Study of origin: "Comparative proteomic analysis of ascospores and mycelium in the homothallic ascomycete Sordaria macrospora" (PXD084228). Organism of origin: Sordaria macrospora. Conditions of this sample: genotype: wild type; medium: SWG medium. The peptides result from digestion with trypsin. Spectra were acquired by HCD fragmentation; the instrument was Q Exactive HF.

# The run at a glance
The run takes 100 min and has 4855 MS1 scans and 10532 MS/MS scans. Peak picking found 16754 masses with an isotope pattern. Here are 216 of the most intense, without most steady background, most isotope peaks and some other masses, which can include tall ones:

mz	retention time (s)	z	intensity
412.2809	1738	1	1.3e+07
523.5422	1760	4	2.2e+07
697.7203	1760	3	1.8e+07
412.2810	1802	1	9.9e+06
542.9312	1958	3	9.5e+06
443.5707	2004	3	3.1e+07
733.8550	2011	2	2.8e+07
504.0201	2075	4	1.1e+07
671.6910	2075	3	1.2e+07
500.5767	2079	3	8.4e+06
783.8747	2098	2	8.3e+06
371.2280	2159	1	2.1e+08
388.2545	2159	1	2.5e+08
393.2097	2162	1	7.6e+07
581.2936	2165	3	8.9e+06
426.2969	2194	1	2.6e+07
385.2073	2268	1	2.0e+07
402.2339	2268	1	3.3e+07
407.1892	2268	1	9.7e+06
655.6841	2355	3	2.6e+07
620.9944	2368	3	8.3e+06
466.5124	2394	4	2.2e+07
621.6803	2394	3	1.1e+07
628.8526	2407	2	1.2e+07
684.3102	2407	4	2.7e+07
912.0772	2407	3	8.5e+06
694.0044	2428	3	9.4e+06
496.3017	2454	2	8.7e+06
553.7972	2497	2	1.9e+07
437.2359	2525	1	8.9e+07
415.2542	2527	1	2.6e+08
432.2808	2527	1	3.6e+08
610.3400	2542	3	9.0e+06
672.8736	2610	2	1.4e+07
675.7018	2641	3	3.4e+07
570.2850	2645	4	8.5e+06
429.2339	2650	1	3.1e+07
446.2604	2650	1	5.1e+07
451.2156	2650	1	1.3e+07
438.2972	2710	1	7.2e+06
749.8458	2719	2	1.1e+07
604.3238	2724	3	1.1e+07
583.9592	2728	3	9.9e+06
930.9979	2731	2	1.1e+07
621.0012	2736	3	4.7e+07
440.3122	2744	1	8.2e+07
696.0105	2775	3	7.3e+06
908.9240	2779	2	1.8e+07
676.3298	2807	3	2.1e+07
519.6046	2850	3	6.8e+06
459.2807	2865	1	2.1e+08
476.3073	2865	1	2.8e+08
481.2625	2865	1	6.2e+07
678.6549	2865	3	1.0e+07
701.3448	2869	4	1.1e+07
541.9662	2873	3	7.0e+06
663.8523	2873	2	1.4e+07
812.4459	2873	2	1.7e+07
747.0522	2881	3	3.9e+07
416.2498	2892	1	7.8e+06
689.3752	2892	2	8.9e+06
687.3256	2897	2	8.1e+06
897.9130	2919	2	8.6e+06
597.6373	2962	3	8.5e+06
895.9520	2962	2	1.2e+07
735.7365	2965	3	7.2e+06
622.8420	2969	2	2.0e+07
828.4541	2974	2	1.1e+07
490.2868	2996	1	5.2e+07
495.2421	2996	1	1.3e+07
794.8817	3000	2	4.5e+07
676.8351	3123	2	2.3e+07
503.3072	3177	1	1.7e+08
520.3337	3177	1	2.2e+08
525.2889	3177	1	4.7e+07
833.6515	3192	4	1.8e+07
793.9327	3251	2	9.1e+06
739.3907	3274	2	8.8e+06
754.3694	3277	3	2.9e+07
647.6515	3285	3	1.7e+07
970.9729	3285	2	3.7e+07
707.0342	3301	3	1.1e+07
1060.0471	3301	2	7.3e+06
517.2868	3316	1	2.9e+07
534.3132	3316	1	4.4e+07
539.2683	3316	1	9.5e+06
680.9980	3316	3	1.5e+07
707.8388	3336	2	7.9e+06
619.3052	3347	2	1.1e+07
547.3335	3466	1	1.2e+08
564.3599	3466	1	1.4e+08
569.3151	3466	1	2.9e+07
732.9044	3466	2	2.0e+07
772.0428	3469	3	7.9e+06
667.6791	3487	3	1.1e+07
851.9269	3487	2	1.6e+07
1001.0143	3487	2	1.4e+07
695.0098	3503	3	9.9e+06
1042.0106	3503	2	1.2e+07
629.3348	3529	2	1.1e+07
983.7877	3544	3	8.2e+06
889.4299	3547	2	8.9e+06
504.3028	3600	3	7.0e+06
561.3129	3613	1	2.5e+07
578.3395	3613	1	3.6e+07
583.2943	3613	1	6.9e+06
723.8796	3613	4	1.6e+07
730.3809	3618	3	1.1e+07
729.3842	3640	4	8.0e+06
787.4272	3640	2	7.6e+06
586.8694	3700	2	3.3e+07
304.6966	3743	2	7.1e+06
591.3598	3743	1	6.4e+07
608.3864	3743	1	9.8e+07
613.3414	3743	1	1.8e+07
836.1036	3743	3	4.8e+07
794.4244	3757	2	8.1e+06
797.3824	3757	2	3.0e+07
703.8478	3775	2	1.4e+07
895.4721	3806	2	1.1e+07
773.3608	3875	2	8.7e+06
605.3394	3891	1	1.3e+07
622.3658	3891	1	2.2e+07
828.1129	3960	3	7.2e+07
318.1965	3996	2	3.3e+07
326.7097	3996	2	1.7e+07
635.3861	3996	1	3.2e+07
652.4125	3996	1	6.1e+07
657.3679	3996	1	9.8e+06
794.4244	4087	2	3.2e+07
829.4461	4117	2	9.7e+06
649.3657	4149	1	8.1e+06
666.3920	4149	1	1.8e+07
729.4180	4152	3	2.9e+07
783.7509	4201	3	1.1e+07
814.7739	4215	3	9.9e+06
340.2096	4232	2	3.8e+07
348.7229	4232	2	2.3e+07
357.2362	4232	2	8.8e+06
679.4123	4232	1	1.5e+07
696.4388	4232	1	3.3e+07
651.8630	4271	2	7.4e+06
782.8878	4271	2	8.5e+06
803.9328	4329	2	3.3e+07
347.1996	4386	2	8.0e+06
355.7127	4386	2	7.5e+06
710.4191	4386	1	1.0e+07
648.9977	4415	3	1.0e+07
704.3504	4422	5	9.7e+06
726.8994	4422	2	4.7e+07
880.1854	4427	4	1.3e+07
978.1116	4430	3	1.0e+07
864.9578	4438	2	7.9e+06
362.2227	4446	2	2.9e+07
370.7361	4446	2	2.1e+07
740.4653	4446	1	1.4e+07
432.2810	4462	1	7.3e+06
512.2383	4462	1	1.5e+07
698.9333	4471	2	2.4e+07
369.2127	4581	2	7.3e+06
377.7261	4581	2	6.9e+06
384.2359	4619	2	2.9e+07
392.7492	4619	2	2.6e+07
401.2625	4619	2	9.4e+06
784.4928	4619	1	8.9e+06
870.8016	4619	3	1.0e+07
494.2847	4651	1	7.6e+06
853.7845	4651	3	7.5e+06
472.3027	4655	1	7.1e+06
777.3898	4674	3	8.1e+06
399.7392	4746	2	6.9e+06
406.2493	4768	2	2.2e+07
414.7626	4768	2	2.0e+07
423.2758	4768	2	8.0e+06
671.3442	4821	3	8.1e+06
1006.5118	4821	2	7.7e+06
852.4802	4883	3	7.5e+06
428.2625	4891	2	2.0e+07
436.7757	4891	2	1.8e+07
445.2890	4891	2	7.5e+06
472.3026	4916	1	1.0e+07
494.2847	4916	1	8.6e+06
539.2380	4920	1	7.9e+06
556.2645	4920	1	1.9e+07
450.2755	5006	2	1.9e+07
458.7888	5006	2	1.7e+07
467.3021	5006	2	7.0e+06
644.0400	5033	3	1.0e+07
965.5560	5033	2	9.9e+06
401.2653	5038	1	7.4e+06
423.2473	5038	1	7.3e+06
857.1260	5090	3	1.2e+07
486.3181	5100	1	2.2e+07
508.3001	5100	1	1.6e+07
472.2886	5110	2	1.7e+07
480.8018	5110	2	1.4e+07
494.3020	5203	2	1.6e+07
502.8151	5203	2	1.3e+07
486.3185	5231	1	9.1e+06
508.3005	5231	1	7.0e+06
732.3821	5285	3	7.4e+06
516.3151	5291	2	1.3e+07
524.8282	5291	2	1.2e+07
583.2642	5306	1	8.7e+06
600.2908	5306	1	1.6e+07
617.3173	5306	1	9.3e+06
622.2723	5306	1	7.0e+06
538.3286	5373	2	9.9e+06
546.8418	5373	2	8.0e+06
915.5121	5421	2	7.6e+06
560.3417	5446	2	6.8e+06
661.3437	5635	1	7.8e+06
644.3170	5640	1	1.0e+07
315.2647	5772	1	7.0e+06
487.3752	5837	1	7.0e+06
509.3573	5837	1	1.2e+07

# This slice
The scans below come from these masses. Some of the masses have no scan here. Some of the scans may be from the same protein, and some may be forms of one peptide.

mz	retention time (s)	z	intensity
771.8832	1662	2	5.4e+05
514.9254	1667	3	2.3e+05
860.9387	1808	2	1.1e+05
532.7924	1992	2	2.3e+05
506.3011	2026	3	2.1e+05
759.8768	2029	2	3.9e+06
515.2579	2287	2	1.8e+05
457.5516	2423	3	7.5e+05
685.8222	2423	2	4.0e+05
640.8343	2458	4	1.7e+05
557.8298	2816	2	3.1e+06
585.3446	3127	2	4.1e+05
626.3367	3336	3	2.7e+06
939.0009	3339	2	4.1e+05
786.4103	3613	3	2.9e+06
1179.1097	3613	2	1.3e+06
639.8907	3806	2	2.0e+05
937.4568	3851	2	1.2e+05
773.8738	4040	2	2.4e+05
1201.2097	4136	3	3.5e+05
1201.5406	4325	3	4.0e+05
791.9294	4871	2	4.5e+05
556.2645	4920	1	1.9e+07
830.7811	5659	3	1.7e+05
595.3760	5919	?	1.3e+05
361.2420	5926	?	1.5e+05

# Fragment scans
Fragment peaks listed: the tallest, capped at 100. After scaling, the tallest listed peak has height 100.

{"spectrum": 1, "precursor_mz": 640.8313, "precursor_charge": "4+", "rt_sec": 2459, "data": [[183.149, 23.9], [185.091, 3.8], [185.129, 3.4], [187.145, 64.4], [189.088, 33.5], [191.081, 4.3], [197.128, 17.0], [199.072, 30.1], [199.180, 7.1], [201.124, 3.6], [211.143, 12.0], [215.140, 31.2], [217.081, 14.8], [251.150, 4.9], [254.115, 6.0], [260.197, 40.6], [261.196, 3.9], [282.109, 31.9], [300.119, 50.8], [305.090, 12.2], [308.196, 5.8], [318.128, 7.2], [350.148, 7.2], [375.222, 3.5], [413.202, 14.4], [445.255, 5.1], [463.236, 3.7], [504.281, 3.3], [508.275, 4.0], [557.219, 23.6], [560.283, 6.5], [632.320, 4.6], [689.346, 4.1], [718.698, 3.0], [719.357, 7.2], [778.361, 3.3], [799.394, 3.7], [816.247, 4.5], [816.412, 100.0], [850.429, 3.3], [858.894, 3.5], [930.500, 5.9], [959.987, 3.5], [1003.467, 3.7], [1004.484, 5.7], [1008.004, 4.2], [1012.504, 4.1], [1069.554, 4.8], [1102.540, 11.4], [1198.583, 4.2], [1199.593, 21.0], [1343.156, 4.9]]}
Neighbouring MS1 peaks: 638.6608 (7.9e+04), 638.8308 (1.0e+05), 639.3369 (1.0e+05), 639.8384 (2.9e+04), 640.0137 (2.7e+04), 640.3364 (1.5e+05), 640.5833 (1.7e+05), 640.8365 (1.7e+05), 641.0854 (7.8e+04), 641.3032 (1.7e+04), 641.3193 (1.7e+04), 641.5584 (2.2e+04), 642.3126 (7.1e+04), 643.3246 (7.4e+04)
Possible identities:
1. DTTILPPLHDEKEGPVPSEQDLK via the M+2 peak	very likely, 90%
From: Uncharacterized protein (SMACR_07792, A0A8S8ZM22)
Peak annotations: y2+ = 260.20, y3+ = 375.22, y5+ = 632.32, y6+ = 719.36, y7+ = 816.41, y10+ = 1069.55, y11+ = 1198.58, y18++ = 1008.00, b2+ = 217.08, b3+ = 318.13, y7-NH3+ = 799.39, b2-H2O+ = 199.07, b3-H2O+ = 300.12, b4-H2O+ = 413.20, a2+ = 189.09, internal-LP-CO = 183.15, internal-PS = 185.09, internal-TI-CO = 187.15, internal-PV = 197.13, internal-LP = 211.14, internal-TI = 215.14, internal-LH = 251.15, internal-LPP = 308.20, internal-PPLH = 445.26, internal-PSEQD = 557.22, internal-PPLHD = 560.28, y11+ isotope = 1199.59

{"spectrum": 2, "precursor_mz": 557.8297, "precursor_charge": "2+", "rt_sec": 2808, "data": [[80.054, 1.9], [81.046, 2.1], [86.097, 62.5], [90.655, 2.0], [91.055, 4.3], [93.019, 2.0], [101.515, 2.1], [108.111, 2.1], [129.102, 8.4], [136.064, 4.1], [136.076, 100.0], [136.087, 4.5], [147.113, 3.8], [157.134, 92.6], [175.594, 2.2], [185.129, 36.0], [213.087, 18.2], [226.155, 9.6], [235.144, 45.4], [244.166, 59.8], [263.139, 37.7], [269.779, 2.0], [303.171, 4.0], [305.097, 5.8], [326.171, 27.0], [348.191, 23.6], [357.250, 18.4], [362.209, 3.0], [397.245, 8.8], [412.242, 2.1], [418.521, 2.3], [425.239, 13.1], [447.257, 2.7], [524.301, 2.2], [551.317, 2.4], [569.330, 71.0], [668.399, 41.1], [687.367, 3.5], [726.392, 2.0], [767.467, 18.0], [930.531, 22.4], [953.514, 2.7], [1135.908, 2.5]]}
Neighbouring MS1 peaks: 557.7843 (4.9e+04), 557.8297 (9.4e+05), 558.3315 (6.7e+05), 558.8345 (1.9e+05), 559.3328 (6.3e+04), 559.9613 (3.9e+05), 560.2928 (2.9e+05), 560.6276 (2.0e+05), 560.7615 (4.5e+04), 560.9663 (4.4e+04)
Possible identities:
1. AIYVVPDLPK	near certain, 99%
From: Acetyl-coenzyme A synthetase (SMACR_04207, A0A8S8ZCQ0)
Peak annotations: y1+ = 147.11, y2+ = 244.17, y3+ = 357.25, y5+ = 569.33, y6+ = 668.40, y7+ = 767.47, y8+ = 930.53, b2+ = 185.13, b3+ = 348.19, b4+ = 447.26, y1-H2O+ = 129.10, y2-H2O+ = 226.16, y5-H2O+ = 551.32, a2+ = 157.13, internal-PD = 213.09, internal-YV-CO = 235.14, internal-YV = 263.14, internal-PDL = 326.17, internal-YVV = 362.21, internal-VPDL = 425.24, imm(L/I) = 86.10, imm(Y) = 136.08

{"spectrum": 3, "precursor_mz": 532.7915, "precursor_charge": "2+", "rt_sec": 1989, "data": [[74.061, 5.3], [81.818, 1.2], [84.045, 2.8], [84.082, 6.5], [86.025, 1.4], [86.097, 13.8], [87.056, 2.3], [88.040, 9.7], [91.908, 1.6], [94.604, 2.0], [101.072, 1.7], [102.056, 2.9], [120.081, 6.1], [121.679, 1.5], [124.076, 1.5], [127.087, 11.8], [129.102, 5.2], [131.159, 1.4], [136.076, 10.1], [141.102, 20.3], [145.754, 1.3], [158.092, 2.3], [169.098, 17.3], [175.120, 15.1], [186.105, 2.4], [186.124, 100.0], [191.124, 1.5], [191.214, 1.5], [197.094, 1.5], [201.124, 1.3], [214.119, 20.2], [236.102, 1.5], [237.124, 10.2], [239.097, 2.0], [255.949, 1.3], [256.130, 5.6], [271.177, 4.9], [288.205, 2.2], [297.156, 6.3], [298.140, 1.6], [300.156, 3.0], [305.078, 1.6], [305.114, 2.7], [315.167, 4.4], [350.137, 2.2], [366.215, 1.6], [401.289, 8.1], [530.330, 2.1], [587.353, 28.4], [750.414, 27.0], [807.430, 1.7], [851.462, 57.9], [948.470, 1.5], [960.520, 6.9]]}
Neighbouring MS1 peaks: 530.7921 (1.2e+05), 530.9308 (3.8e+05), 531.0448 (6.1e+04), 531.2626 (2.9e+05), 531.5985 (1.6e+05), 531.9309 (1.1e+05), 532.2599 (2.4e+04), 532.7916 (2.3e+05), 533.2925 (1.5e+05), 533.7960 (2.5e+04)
Possible identities:
1. NVTYGELLR	near certain, 99%
From: Acetyl-coenzyme A synthetase (SMACR_04207, A0A8S8ZCQ0)
Peak annotations: y1+ = 175.12, y2+ = 288.21, y3+ = 401.29, y4+ = 530.33, y5+ = 587.35, y6+ = 750.41, y7+ = 851.46, b2+ = 214.12, b3+ = 315.17, y1-NH3+ = 158.09, y2-NH3+ = 271.18, b2-NH3+ = 197.09, b3-H2O+ = 297.16, b3-NH3+ = 298.14, a1+ = 87.06, a2+ = 186.12, internal-VT = 201.12, internal-GEL = 300.16, internal-YGE = 350.14, imm(T) = 74.06, imm(E-H2O) = 84.05, imm(L/I) = 86.10, imm(E) = 102.06, imm(Y) = 136.08

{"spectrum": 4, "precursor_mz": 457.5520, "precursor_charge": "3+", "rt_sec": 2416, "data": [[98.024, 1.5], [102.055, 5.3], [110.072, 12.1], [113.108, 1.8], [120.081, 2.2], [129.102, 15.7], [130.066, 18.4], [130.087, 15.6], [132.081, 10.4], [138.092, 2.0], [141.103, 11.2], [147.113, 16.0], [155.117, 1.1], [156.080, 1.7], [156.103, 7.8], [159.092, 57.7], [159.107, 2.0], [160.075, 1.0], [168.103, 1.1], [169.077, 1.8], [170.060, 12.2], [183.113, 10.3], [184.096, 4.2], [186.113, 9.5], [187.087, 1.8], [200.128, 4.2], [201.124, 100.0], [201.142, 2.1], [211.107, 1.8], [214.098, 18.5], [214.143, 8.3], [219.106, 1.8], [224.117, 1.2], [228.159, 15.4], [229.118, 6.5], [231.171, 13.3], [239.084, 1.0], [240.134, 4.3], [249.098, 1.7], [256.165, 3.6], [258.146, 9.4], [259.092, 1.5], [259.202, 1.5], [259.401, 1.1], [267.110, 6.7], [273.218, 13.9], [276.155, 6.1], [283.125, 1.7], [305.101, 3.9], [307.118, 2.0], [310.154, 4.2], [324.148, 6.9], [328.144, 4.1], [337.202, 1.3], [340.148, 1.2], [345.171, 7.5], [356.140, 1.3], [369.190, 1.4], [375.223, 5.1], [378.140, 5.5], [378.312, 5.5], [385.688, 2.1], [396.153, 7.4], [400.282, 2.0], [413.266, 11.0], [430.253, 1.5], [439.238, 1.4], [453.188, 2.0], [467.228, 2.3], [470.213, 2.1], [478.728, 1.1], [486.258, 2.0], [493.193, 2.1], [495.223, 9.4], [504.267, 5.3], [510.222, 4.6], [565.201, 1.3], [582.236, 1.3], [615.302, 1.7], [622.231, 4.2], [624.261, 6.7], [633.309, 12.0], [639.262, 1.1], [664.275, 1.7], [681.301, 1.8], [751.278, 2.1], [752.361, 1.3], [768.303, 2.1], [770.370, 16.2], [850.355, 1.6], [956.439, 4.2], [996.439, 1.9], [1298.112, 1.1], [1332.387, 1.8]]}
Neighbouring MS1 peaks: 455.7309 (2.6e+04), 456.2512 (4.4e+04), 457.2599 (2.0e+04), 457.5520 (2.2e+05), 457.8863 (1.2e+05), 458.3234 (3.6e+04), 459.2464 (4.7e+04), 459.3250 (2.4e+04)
Possible identities:
1. DLWWHEEVEK	near certain, 99%
From: Acetyl-coenzyme A synthetase (SMACR_04207, A0A8S8ZCQ0)
Peak annotations: y1+ = 147.11, y2+ = 276.16, y3+ = 375.22, y4+ = 504.27, y5+ = 633.31, y6+ = 770.37, y6++ = 385.69, y7+ = 956.44, y7++ = 478.73, b2+ = 229.12, b7+ = 996.44, y1-H2O+ = 129.10, y1-NH3+ = 130.09, y2-H2O+ = 258.15, y2-NH3++ = 130.07, y4-H2O+ = 486.26, y5-H2O+ = 615.30, y6-H2O+ = 752.36, y7-NH3++ = 470.21, b2-H2O+ = 211.11, a2+ = 201.12, internal-HE-H2O = 249.10, internal-EE = 259.09, internal-HE = 267.11, internal-WH = 324.15, internal-HEE-H2O = 378.14, internal-HEE = 396.15, internal-WHE = 453.19, internal-HEEV = 495.22, internal-WWH = 510.22, internal-WHEE = 582.24, imm(E) = 102.06, imm(H) = 110.07, imm(W) = 159.09

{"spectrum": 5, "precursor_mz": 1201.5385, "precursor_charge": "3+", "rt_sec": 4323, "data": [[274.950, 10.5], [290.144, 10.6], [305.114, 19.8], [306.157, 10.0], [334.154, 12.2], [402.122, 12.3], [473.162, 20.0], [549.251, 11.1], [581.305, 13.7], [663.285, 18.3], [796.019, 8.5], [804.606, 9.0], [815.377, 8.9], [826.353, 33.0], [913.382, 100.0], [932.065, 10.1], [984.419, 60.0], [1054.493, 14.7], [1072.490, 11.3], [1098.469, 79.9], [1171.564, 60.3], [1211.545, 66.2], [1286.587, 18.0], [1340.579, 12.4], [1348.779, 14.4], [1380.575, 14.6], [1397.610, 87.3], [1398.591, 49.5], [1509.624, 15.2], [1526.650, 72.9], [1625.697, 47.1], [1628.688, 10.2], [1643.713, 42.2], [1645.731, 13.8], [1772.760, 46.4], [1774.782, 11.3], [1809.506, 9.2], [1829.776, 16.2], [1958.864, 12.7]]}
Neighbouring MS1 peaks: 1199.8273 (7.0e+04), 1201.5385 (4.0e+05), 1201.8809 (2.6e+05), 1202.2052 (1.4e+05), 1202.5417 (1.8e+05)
Possible identities:
1. DFQTVHSGSLVN(deam)GDNAWFVEGELNASYNC(cam)VDR via the M+1 peak	very likely, 85%
From: Acetyl-coenzyme A synthetase (SMACR_04207, A0A8S8ZCQ0)
Peak annotations: y2+ = 290.14, y4+ = 549.25, y5+ = 663.29, y6+ = 826.35, y7+ = 913.38, y8+ = 984.42, y9+ = 1098.47, y10+ = 1211.55, y11+ = 1340.58, y12+ = 1397.61, y13+ = 1526.65, y14+ = 1625.70, y15+ = 1772.76, y16+ = 1958.86, b7+ = 815.38, b10+ = 1072.49, b11+ = 1171.56, b12+ = 1286.59, b16+ = 1643.71, b17+ = 1829.78, y12-NH3+ = 1380.58, y13-NH3+ = 1509.62, b10-H2O+ = 1054.49, internal-WF-CO = 306.16, internal-WF = 334.15, internal-N(deam)GDN = 402.12

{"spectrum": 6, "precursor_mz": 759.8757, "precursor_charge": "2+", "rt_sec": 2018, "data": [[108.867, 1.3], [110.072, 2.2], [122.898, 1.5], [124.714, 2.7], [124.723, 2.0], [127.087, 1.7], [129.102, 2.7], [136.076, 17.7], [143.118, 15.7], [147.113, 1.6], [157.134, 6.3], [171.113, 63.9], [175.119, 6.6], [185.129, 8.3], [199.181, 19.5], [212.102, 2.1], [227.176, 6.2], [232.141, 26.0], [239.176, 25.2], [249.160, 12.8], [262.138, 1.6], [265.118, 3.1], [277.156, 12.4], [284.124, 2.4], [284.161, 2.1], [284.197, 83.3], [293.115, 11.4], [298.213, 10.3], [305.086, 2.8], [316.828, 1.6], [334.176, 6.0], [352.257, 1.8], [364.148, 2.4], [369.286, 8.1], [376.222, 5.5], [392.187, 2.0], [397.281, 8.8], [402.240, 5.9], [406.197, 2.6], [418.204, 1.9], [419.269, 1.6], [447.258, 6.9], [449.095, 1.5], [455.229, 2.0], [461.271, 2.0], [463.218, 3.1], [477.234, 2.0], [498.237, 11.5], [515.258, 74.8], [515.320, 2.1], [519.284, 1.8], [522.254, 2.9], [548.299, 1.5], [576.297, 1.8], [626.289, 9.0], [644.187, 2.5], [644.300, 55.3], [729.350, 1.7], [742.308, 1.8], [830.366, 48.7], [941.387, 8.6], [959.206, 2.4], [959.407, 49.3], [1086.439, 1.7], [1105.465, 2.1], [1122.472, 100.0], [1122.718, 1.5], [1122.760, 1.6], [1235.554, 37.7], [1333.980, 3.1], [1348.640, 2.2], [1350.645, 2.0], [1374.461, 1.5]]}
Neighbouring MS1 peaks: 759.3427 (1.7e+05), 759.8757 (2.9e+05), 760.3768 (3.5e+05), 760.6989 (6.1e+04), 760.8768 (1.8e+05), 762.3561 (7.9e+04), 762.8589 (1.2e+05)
Possible identities:
1. VAIIYEADEPGEGR	near certain, 99%
From: Acetyl-coenzyme A synthetase (SMACR_04207, A0A8S8ZCQ0)
Peak annotations: y1+ = 175.12, y2+ = 232.14, y4+ = 418.20, y5+ = 515.26, y6+ = 644.30, y8+ = 830.37, y9+ = 959.41, y10+ = 1122.47, y11+ = 1235.55, y12+ = 1348.64, b2+ = 171.11, b3+ = 284.20, b4+ = 397.28, y6-H2O+ = 626.29, y7-NH3+ = 742.31, a2+ = 143.12, a4+ = 369.29, internal-AI-CO = 157.13, internal-AI = 185.13, internal-II-CO = 199.18, internal-II = 227.18, internal-IY-CO = 249.16, internal-YE-CO = 265.12, internal-IY = 277.16, internal-EPG = 284.12, internal-YE = 293.12, internal-AII = 298.21, internal-YEA = 364.15, internal-IYE = 406.20, internal-IYEA = 477.23, internal-IIYE = 519.28, imm(Y) = 136.08

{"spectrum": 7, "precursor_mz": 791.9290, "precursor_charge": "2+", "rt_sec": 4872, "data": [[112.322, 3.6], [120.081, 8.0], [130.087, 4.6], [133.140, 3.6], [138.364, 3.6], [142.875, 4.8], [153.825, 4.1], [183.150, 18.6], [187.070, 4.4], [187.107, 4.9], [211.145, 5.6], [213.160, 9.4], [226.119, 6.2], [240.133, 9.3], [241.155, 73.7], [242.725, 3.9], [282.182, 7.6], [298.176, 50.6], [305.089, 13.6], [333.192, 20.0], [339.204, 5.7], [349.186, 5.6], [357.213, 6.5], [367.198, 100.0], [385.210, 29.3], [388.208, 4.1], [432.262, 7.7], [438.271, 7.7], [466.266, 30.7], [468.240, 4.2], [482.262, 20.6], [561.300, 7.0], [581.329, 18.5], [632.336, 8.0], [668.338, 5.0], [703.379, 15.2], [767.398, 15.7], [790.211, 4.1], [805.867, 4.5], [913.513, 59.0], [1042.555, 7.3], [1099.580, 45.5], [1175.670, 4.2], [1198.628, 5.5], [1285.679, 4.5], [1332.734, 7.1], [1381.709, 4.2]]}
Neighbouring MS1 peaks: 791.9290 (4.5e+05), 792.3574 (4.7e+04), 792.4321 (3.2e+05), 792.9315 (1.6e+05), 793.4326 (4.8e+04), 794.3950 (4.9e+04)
Possible identities:
1. (fo)-VLGSVGEPIAAEVWK	very likely, 90%
From: Acetyl-coenzyme A synthetase (SMACR_04207, A0A8S8ZCQ0)
Peak annotations: y2+ = 333.19, y3+ = 432.26, y4+ = 561.30, y5+ = 632.34, y6+ = 703.38, y8+ = 913.51, y9+ = 1042.56, y10+ = 1099.58, y12+ = 1285.68, b2+ = 241.16, b3+ = 298.18, b4+ = 385.21, b8+ = 767.40, y1-NH3+ = 130.09, b4-H2O+ = 367.20, b5-H2O+ = 466.27, a2+ = 213.16, a4+ = 357.21, internal-PI-CO = 183.15, internal-GE = 187.07, internal-SV = 187.11, internal-PI = 211.15, internal-PIA = 282.18, internal-PIAAE = 482.26, internal-PIAAEV = 581.33

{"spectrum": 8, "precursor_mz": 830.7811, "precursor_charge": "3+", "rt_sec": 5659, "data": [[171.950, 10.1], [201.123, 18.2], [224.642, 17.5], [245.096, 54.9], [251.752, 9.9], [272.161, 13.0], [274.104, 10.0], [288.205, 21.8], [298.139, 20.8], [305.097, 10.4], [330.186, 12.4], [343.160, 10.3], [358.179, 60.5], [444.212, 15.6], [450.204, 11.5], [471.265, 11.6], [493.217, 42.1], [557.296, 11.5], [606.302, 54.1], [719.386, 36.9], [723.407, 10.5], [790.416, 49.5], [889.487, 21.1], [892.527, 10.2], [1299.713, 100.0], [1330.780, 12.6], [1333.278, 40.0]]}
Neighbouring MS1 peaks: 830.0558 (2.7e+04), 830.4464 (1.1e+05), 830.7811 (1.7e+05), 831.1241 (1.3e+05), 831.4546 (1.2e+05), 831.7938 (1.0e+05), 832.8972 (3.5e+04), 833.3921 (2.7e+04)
Possible identities:
1. GDTVAIYLPM(ox)IPEAIVALLAC(cam)SR via the M+1 peak	very likely, 90%
From: Acetyl-coenzyme A synthetase (SMACR_04207, A0A8S8ZCQ0)
Peak annotations: y4+ = 493.22, y5+ = 606.30, y6+ = 719.39, y7+ = 790.42, y8+ = 889.49, y12+ = 1299.71, b3+ = 274.10, b5+ = 444.21, b6+ = 557.30, internal-TV = 201.12, internal-PM(ox) = 245.10, internal-TVA = 272.16, internal-PEA = 298.14, internal-LPM(ox) = 358.18, internal-LPM(ox)I = 471.27

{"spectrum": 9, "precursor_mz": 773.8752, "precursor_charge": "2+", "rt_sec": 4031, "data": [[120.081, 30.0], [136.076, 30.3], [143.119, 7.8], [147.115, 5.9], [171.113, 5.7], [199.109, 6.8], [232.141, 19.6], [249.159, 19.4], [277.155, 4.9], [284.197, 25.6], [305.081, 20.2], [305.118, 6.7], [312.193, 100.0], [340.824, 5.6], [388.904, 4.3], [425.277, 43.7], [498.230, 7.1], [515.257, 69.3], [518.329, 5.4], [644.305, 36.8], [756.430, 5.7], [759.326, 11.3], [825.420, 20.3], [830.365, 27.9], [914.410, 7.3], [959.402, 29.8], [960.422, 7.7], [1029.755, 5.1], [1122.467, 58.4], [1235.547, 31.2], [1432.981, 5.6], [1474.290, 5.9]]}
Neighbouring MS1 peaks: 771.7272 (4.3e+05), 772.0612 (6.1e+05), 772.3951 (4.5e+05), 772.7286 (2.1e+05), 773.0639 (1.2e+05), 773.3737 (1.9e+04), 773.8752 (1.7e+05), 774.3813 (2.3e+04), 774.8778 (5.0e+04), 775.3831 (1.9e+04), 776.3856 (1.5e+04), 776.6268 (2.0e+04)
Compared with scan 6, this peptide measures about 28.00 Da heavier. Recurring here: scan 6's y2+, y5+, y6+, y8+, y9+, y10+ and y11+. Moved by the same mass: scan 6's b2+ to 199.11, b3+ to 312.19, b4+ to 425.28.
Possible identities:
1. (fo)-VAIIYEADEPGEGR	very likely, 90%
From: Acetyl-coenzyme A synthetase (SMACR_04207, A0A8S8ZCQ0)
Peak annotations: y2+ = 232.14, y5+ = 515.26, y6+ = 644.31, y7+ = 759.33, y8+ = 830.37, y9+ = 959.40, y10+ = 1122.47, y11+ = 1235.55, b2+ = 199.11, b3+ = 312.19, b4+ = 425.28, y5-NH3+ = 498.23, a2+ = 171.11, a3+ = 284.20, internal-IY-CO = 249.16, internal-IY = 277.16, imm(Y) = 136.08

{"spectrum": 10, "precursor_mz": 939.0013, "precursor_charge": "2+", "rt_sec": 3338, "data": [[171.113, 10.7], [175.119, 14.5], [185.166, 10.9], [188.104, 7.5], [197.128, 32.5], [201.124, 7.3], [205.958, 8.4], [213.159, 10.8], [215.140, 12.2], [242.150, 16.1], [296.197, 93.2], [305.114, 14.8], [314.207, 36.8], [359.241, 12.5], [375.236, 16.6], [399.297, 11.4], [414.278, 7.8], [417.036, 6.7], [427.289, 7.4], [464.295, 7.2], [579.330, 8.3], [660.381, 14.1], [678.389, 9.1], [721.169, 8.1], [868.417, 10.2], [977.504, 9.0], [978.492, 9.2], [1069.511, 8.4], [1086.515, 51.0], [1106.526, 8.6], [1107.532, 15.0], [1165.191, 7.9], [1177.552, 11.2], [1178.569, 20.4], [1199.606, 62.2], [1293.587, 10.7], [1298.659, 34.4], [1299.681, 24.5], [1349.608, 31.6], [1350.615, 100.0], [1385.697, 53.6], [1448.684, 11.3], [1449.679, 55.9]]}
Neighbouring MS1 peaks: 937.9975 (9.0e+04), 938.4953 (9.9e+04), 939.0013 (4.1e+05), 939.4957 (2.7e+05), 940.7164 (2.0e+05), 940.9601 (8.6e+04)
Possible identities:
1. IGAIHSVIFAGFSSDSLR	near certain, 99%
From: Acetyl-coenzyme A synthetase (SMACR_04207, A0A8S8ZCQ0)
Peak annotations: y1+ = 175.12, y3+ = 375.24, y8+ = 868.42, y10+ = 1086.52, y11+ = 1199.61, y12+ = 1298.66, y13+ = 1385.70, b2+ = 171.11, b3+ = 242.15, b6+ = 579.33, b7+ = 678.39, b7-H2O+ = 660.38

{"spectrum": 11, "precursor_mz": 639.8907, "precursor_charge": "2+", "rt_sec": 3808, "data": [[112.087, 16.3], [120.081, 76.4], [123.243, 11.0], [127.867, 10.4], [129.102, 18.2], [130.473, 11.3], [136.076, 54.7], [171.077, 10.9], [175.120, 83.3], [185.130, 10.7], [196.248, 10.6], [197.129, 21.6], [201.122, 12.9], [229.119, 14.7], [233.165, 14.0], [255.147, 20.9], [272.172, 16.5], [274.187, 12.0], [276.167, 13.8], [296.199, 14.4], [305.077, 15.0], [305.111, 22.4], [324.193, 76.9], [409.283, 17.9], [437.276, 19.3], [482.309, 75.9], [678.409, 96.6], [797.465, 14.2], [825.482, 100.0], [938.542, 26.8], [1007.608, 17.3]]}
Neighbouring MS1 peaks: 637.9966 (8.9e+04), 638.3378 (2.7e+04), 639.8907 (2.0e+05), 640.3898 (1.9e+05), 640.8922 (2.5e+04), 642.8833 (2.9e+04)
Possible identities:
1. (pyro)-QLVLFGRPLPR	near certain, 99%
From: Uncharacterized protein (SMACR_07792, A0A8S8ZM22)
Peak annotations: y1+ = 175.12, y2+ = 272.17, y4+ = 482.31, b3+ = 324.19, b4+ = 437.28, b7+ = 797.47, b9+ = 1007.61, y2-NH3+ = 255.15, y6-NH3+ = 678.41, y7-NH3+ = 825.48, a2+ = 197.13, a3+ = 296.20, a4+ = 409.28, imm(R-NH3) = 112.09, imm(F) = 120.08

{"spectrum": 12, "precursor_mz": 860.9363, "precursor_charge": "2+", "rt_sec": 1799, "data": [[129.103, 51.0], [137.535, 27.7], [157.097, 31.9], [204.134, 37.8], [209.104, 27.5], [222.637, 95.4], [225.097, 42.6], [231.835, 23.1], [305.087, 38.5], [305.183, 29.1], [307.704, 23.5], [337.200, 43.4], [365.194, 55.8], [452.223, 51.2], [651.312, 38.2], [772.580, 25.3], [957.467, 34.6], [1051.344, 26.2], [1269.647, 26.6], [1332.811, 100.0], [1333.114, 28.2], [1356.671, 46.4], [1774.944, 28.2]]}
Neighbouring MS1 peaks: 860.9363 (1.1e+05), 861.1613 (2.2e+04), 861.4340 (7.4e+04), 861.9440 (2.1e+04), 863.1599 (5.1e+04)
Possible identities:
1. GVAHSTAGYLLGAAM(ox)TGK	very likely, 90%
From: Acetyl-coenzyme A synthetase (SMACR_04207, A0A8S8ZCQ0)
Peak annotations: y2+ = 204.13, y3+ = 305.18, y7+ = 651.31, y14+ = 1356.67, b2+ = 157.10, b4+ = 365.19, b5+ = 452.22, b10+ = 957.47, b14+ = 1269.65, a2+ = 129.10, a4+ = 337.20, internal-AH = 209.10, internal-HS = 225.10

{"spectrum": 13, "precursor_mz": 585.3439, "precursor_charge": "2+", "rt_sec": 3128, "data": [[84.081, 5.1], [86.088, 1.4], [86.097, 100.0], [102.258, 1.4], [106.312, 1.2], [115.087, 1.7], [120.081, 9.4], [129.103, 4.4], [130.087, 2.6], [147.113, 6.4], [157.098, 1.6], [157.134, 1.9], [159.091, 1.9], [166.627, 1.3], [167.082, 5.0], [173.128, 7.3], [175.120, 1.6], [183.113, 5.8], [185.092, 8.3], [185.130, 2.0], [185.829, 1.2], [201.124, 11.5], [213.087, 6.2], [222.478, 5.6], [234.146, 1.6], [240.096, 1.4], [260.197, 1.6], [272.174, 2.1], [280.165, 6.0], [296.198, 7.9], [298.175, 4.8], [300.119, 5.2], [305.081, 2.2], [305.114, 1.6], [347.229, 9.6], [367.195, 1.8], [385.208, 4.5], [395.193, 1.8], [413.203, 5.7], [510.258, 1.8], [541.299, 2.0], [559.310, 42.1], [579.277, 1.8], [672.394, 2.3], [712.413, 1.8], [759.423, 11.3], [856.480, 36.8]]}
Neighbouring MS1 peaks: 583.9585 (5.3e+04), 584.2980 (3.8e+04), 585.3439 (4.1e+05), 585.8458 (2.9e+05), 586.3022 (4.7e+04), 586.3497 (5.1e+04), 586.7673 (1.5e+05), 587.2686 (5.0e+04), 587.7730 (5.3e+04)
Possible identities:
1. LSIPSIPDSIK	near certain, 99%
From: Uncharacterized protein (SMACR_07792, A0A8S8ZM22)
Peak annotations: y1+ = 147.11, y2+ = 260.20, y3+ = 347.23, y5+ = 559.31, y6+ = 672.39, y7+ = 759.42, y8+ = 856.48, b2+ = 201.12, y1-H2O+ = 129.10, y1-NH3+ = 130.09, y5-H2O+ = 541.30, b2-H2O+ = 183.11, b3-H2O+ = 296.20, a2+ = 173.13, internal-PS-CO = 157.10, internal-PS-H2O = 167.08, internal-PS = 185.09, internal-PD = 213.09, internal-SIP-H2O = 280.17, internal-SIP = 298.18, internal-PDS = 300.12, internal-SIPS = 385.21, internal-SIPD = 413.20, internal-PSIPD = 510.26, imm(K-NH3) = 84.08, imm(L/I) = 86.10

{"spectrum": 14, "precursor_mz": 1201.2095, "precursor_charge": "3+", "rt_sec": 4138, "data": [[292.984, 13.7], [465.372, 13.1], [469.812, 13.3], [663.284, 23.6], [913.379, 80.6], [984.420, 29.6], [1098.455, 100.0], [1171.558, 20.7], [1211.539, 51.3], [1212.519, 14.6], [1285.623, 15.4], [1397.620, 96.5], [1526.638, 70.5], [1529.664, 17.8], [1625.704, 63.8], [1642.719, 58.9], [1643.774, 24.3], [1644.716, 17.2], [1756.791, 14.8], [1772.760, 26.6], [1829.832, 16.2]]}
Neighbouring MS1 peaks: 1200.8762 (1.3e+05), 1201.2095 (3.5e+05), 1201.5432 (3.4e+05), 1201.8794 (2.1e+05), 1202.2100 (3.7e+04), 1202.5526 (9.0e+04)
Possible identities:
1. DFQTVHSGSLVNGDNAWFVEGELNASYNC(cam)VDR via the M+1 peak	likely, 80%
2. DFQTVHSGSLVN(deam)GDNAWFVEGELNASYNC(cam)VDR	long shot, 5%
From: Acetyl-coenzyme A synthetase (SMACR_04207, A0A8S8ZCQ0)
Peak annotations (best match): y5+ = 663.28, y7+ = 913.38, y8+ = 984.42, y9+ = 1098.46, y10+ = 1211.54, y12+ = 1397.62, y13+ = 1526.64, y14+ = 1625.70, y15+ = 1772.76, b11+ = 1171.56, b12+ = 1285.62, b16+ = 1642.72

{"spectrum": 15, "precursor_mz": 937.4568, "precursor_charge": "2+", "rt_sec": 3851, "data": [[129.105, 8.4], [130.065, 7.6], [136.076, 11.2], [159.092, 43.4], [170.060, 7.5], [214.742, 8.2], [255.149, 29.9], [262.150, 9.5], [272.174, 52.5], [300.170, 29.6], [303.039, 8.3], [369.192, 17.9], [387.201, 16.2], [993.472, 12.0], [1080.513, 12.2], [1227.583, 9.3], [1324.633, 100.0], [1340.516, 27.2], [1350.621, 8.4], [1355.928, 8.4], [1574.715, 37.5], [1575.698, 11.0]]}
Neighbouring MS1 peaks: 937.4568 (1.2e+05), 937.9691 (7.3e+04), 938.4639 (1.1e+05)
Possible identities:
1. WLSYPFSSSVTLDESR	very likely, 90%
From: Uncharacterized protein (SMACR_07792, A0A8S8ZM22)
Peak annotations: y2+ = 262.15, y9+ = 993.47, y10+ = 1080.51, y11+ = 1227.58, y12+ = 1324.63, y14+ = 1574.72, b2+ = 300.17, b3+ = 387.20, b3-H2O+ = 369.19, a2+ = 272.17, imm(Y) = 136.08, imm(W) = 159.09

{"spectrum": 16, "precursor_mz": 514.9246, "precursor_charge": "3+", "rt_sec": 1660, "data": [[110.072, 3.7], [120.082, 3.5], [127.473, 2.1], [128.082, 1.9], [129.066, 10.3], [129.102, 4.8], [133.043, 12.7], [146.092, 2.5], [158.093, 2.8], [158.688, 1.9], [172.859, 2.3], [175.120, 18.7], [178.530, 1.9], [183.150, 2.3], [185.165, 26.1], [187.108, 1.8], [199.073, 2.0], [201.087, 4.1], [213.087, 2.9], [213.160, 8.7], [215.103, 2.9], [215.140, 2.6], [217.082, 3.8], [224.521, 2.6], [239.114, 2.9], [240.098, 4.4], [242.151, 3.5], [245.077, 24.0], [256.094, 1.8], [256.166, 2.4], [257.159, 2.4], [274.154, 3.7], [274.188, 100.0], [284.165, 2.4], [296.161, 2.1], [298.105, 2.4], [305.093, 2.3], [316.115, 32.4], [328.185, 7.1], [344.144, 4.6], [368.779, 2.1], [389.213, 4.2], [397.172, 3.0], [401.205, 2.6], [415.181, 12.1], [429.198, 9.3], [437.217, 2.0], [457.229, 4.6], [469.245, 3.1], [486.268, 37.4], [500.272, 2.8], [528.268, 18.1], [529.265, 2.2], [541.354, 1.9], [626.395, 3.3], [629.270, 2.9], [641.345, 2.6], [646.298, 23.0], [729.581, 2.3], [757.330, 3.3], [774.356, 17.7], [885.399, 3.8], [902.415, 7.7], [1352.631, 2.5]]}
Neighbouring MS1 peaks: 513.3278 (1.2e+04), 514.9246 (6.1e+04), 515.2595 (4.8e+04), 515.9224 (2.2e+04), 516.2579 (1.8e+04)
Possible identities:
1. IVDEALQQC(cam)PDVR	near certain, 99%
From: Acetyl-coenzyme A synthetase (SMACR_04207, A0A8S8ZCQ0)
Peak annotations: y1+ = 175.12, y2+ = 274.19, y3+ = 389.21, y4+ = 486.27, y5+ = 646.30, y6+ = 774.36, y7+ = 902.42, b2+ = 213.16, b3+ = 328.19, b4+ = 457.23, b5+ = 528.27, b6+ = 641.35, y1-NH3+ = 158.09, y2-NH3+ = 257.16, y4-NH3+ = 469.25, y5-NH3+ = 629.27, y6-NH3+ = 757.33, a2+ = 185.17, a5+ = 500.27, internal-VD-CO = 187.11, internal-EA = 201.09, internal-PD = 213.09, internal-VD = 215.10, internal-DE-CO = 217.08, internal-LQ = 242.15, internal-DE = 245.08, internal-DEA-H2O = 298.11, internal-DEA = 316.12, internal-VDE = 344.14, internal-VDEA = 415.18, internal-DEAL = 429.20, imm(C(cam)) = 133.04

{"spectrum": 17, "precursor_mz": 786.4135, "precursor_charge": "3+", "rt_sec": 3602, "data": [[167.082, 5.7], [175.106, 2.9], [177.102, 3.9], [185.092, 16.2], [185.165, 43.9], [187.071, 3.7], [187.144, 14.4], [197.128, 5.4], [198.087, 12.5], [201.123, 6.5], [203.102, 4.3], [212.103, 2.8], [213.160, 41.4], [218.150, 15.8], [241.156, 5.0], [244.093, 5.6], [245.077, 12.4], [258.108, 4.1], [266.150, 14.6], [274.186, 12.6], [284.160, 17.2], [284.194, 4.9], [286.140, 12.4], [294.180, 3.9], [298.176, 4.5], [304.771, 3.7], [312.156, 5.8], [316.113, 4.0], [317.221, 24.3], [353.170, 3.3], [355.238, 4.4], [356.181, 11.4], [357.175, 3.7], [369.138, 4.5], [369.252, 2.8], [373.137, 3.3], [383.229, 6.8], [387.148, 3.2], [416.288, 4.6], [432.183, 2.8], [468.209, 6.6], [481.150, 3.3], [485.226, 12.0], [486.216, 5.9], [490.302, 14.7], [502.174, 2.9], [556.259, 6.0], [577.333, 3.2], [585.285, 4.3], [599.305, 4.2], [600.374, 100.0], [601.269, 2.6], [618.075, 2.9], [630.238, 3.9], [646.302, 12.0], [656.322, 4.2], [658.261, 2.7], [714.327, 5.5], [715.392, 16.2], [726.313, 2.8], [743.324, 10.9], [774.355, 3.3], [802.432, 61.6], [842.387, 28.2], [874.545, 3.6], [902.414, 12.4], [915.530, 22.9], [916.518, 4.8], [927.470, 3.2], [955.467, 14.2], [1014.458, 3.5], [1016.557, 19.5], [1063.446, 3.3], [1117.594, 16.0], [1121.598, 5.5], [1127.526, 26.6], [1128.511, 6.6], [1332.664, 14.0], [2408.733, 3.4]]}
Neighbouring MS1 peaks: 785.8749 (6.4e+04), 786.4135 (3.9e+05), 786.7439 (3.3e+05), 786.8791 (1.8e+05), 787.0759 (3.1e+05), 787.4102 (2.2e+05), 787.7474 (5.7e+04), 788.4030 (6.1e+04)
Possible identities:
1. IVAGEEDQLGDITTLSDPSVVAK	near certain, 99%
From: Acetyl-coenzyme A synthetase (SMACR_04207, A0A8S8ZCQ0)
Peak annotations: y2+ = 218.15, y3+ = 317.22, y4+ = 416.29, y6+ = 600.37, y7+ = 715.39, y8+ = 802.43, y9+ = 915.53, y10+ = 1016.56, y11+ = 1117.59, b2+ = 213.16, b3+ = 284.19, b6+ = 599.31, b7+ = 714.33, b8+ = 842.39, b9+ = 955.47, b11+ = 1127.53, y2-NH3+ = 201.12, a2+ = 185.17, internal-PS-H2O = 167.08, internal-TT-CO = 175.11, internal-PS = 185.09, internal-GE = 187.07, internal-TT = 203.10, internal-DQ = 244.09, internal-ED = 245.08, internal-AGE = 258.11, internal-PSV-H2O = 266.15, internal-PSV = 284.16, internal-LGD = 286.14, internal-GEE = 316.11, internal-DQL = 357.18, internal-EDQ = 373.14, internal-PSVV = 383.23, internal-AGEE = 387.15, internal-EDQL = 486.22

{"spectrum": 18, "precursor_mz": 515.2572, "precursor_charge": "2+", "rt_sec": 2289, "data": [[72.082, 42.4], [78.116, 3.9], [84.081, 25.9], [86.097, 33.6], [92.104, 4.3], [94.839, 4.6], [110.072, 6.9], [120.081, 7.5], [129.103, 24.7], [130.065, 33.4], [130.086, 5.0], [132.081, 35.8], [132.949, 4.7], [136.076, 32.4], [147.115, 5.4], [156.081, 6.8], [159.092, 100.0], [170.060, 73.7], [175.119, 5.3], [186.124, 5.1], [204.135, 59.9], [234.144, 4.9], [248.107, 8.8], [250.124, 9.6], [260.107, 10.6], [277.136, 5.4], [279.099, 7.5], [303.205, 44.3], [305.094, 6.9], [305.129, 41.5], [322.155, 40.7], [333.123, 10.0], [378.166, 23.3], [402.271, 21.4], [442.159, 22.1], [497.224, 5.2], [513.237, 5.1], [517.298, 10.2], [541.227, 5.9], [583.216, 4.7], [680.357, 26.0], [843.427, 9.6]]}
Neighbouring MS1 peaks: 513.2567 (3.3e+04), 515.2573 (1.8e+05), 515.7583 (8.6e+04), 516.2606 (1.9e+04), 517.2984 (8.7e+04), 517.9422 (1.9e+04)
Possible identities:
1. WYYDVVGK	near certain, 99%
From: Acetyl-coenzyme A synthetase (SMACR_04207, A0A8S8ZCQ0)
Peak annotations: y1+ = 147.12, y2+ = 204.14, y3+ = 303.21, y4+ = 402.27, y5+ = 517.30, y6+ = 680.36, y7+ = 843.43, y1-H2O+ = 129.10, y1-NH3+ = 130.09, y2-H2O+ = 186.12, a2+ = 322.16, internal-YD = 279.10, internal-YDV = 378.17, internal-YYD = 442.16, internal-YYDV = 541.23, imm(V) = 72.08, imm(K-NH3) = 84.08, imm(Y) = 136.08, imm(W) = 159.09

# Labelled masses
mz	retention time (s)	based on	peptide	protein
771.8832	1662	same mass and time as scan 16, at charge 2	IVDEALQQC(cam)PDVR	Acetyl-coenzyme A synthetase (A0A8S8ZCQ0)
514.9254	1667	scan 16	IVDEALQQC(cam)PDVR	Acetyl-coenzyme A synthetase (A0A8S8ZCQ0)
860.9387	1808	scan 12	GVAHSTAGYLLGAAM(ox)TGK	Acetyl-coenzyme A synthetase (A0A8S8ZCQ0)
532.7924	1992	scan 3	NVTYGELLR	Acetyl-coenzyme A synthetase (A0A8S8ZCQ0)
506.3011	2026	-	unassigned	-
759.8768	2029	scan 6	VAIIYEADEPGEGR	Acetyl-coenzyme A synthetase (A0A8S8ZCQ0)
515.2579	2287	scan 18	WYYDVVGK	Acetyl-coenzyme A synthetase (A0A8S8ZCQ0)
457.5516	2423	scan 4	DLWWHEEVEK	Acetyl-coenzyme A synthetase (A0A8S8ZCQ0)
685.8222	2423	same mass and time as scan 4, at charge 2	DLWWHEEVEK	Acetyl-coenzyme A synthetase (A0A8S8ZCQ0)
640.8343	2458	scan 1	DTTILPPLHDEKEGPVPSEQDLK via the M+2 peak	Uncharacterized protein (A0A8S8ZM22)
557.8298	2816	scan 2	AIYVVPDLPK	Acetyl-coenzyme A synthetase (A0A8S8ZCQ0)
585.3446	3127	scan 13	LSIPSIPDSIK	Uncharacterized protein (A0A8S8ZM22)
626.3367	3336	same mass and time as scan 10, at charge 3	IGAIHSVIFAGFSSDSLR	Acetyl-coenzyme A synthetase (A0A8S8ZCQ0)
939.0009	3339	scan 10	IGAIHSVIFAGFSSDSLR	Acetyl-coenzyme A synthetase (A0A8S8ZCQ0)
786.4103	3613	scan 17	IVAGEEDQLGDITTLSDPSVVAK	Acetyl-coenzyme A synthetase (A0A8S8ZCQ0)
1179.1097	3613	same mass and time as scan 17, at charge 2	IVAGEEDQLGDITTLSDPSVVAK	Acetyl-coenzyme A synthetase (A0A8S8ZCQ0)
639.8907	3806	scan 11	(pyro)-QLVLFGRPLPR	Uncharacterized protein (A0A8S8ZM22)
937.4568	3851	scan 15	WLSYPFSSSVTLDESR	Uncharacterized protein (A0A8S8ZM22)
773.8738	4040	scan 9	(fo)-VAIIYEADEPGEGR	Acetyl-coenzyme A synthetase (A0A8S8ZCQ0)
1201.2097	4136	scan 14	DFQTVHSGSLVNGDNAWFVEGELNASYNC(cam)VDR via the M+1 peak (uncertain)	Acetyl-coenzyme A synthetase (A0A8S8ZCQ0)
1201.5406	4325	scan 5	DFQTVHSGSLVN(deam)GDNAWFVEGELNASYNC(cam)VDR via the M+1 peak	Acetyl-coenzyme A synthetase (A0A8S8ZCQ0)
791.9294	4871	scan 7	(fo)-VLGSVGEPIAAEVWK	Acetyl-coenzyme A synthetase (A0A8S8ZCQ0)
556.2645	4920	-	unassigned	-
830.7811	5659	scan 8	GDTVAIYLPM(ox)IPEAIVALLAC(cam)SR via the M+1 peak	Acetyl-coenzyme A synthetase (A0A8S8ZCQ0)
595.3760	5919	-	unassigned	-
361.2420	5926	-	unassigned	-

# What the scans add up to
- Scans 1, 11, 13 and 15: 4 peptides of Uncharacterized protein (SMACR_07792, A0A8S8ZM22). These scans cover residues 4-14, 56-66, 101-116 and 561-583 of its 676 residues.
- Scans 2, 3, 4, 5, 6, 7, 8, 9, 10, 12, 14, 16, 17 and 18: 12 peptides of Acetyl-coenzyme A synthetase (SMACR_04207, A0A8S8ZCQ0). These scans cover residues 71-102, 111-133, 150-190, 219-231, 250-259, 289-306, 397-419, 612-621 and 635-657 of its 667 residues.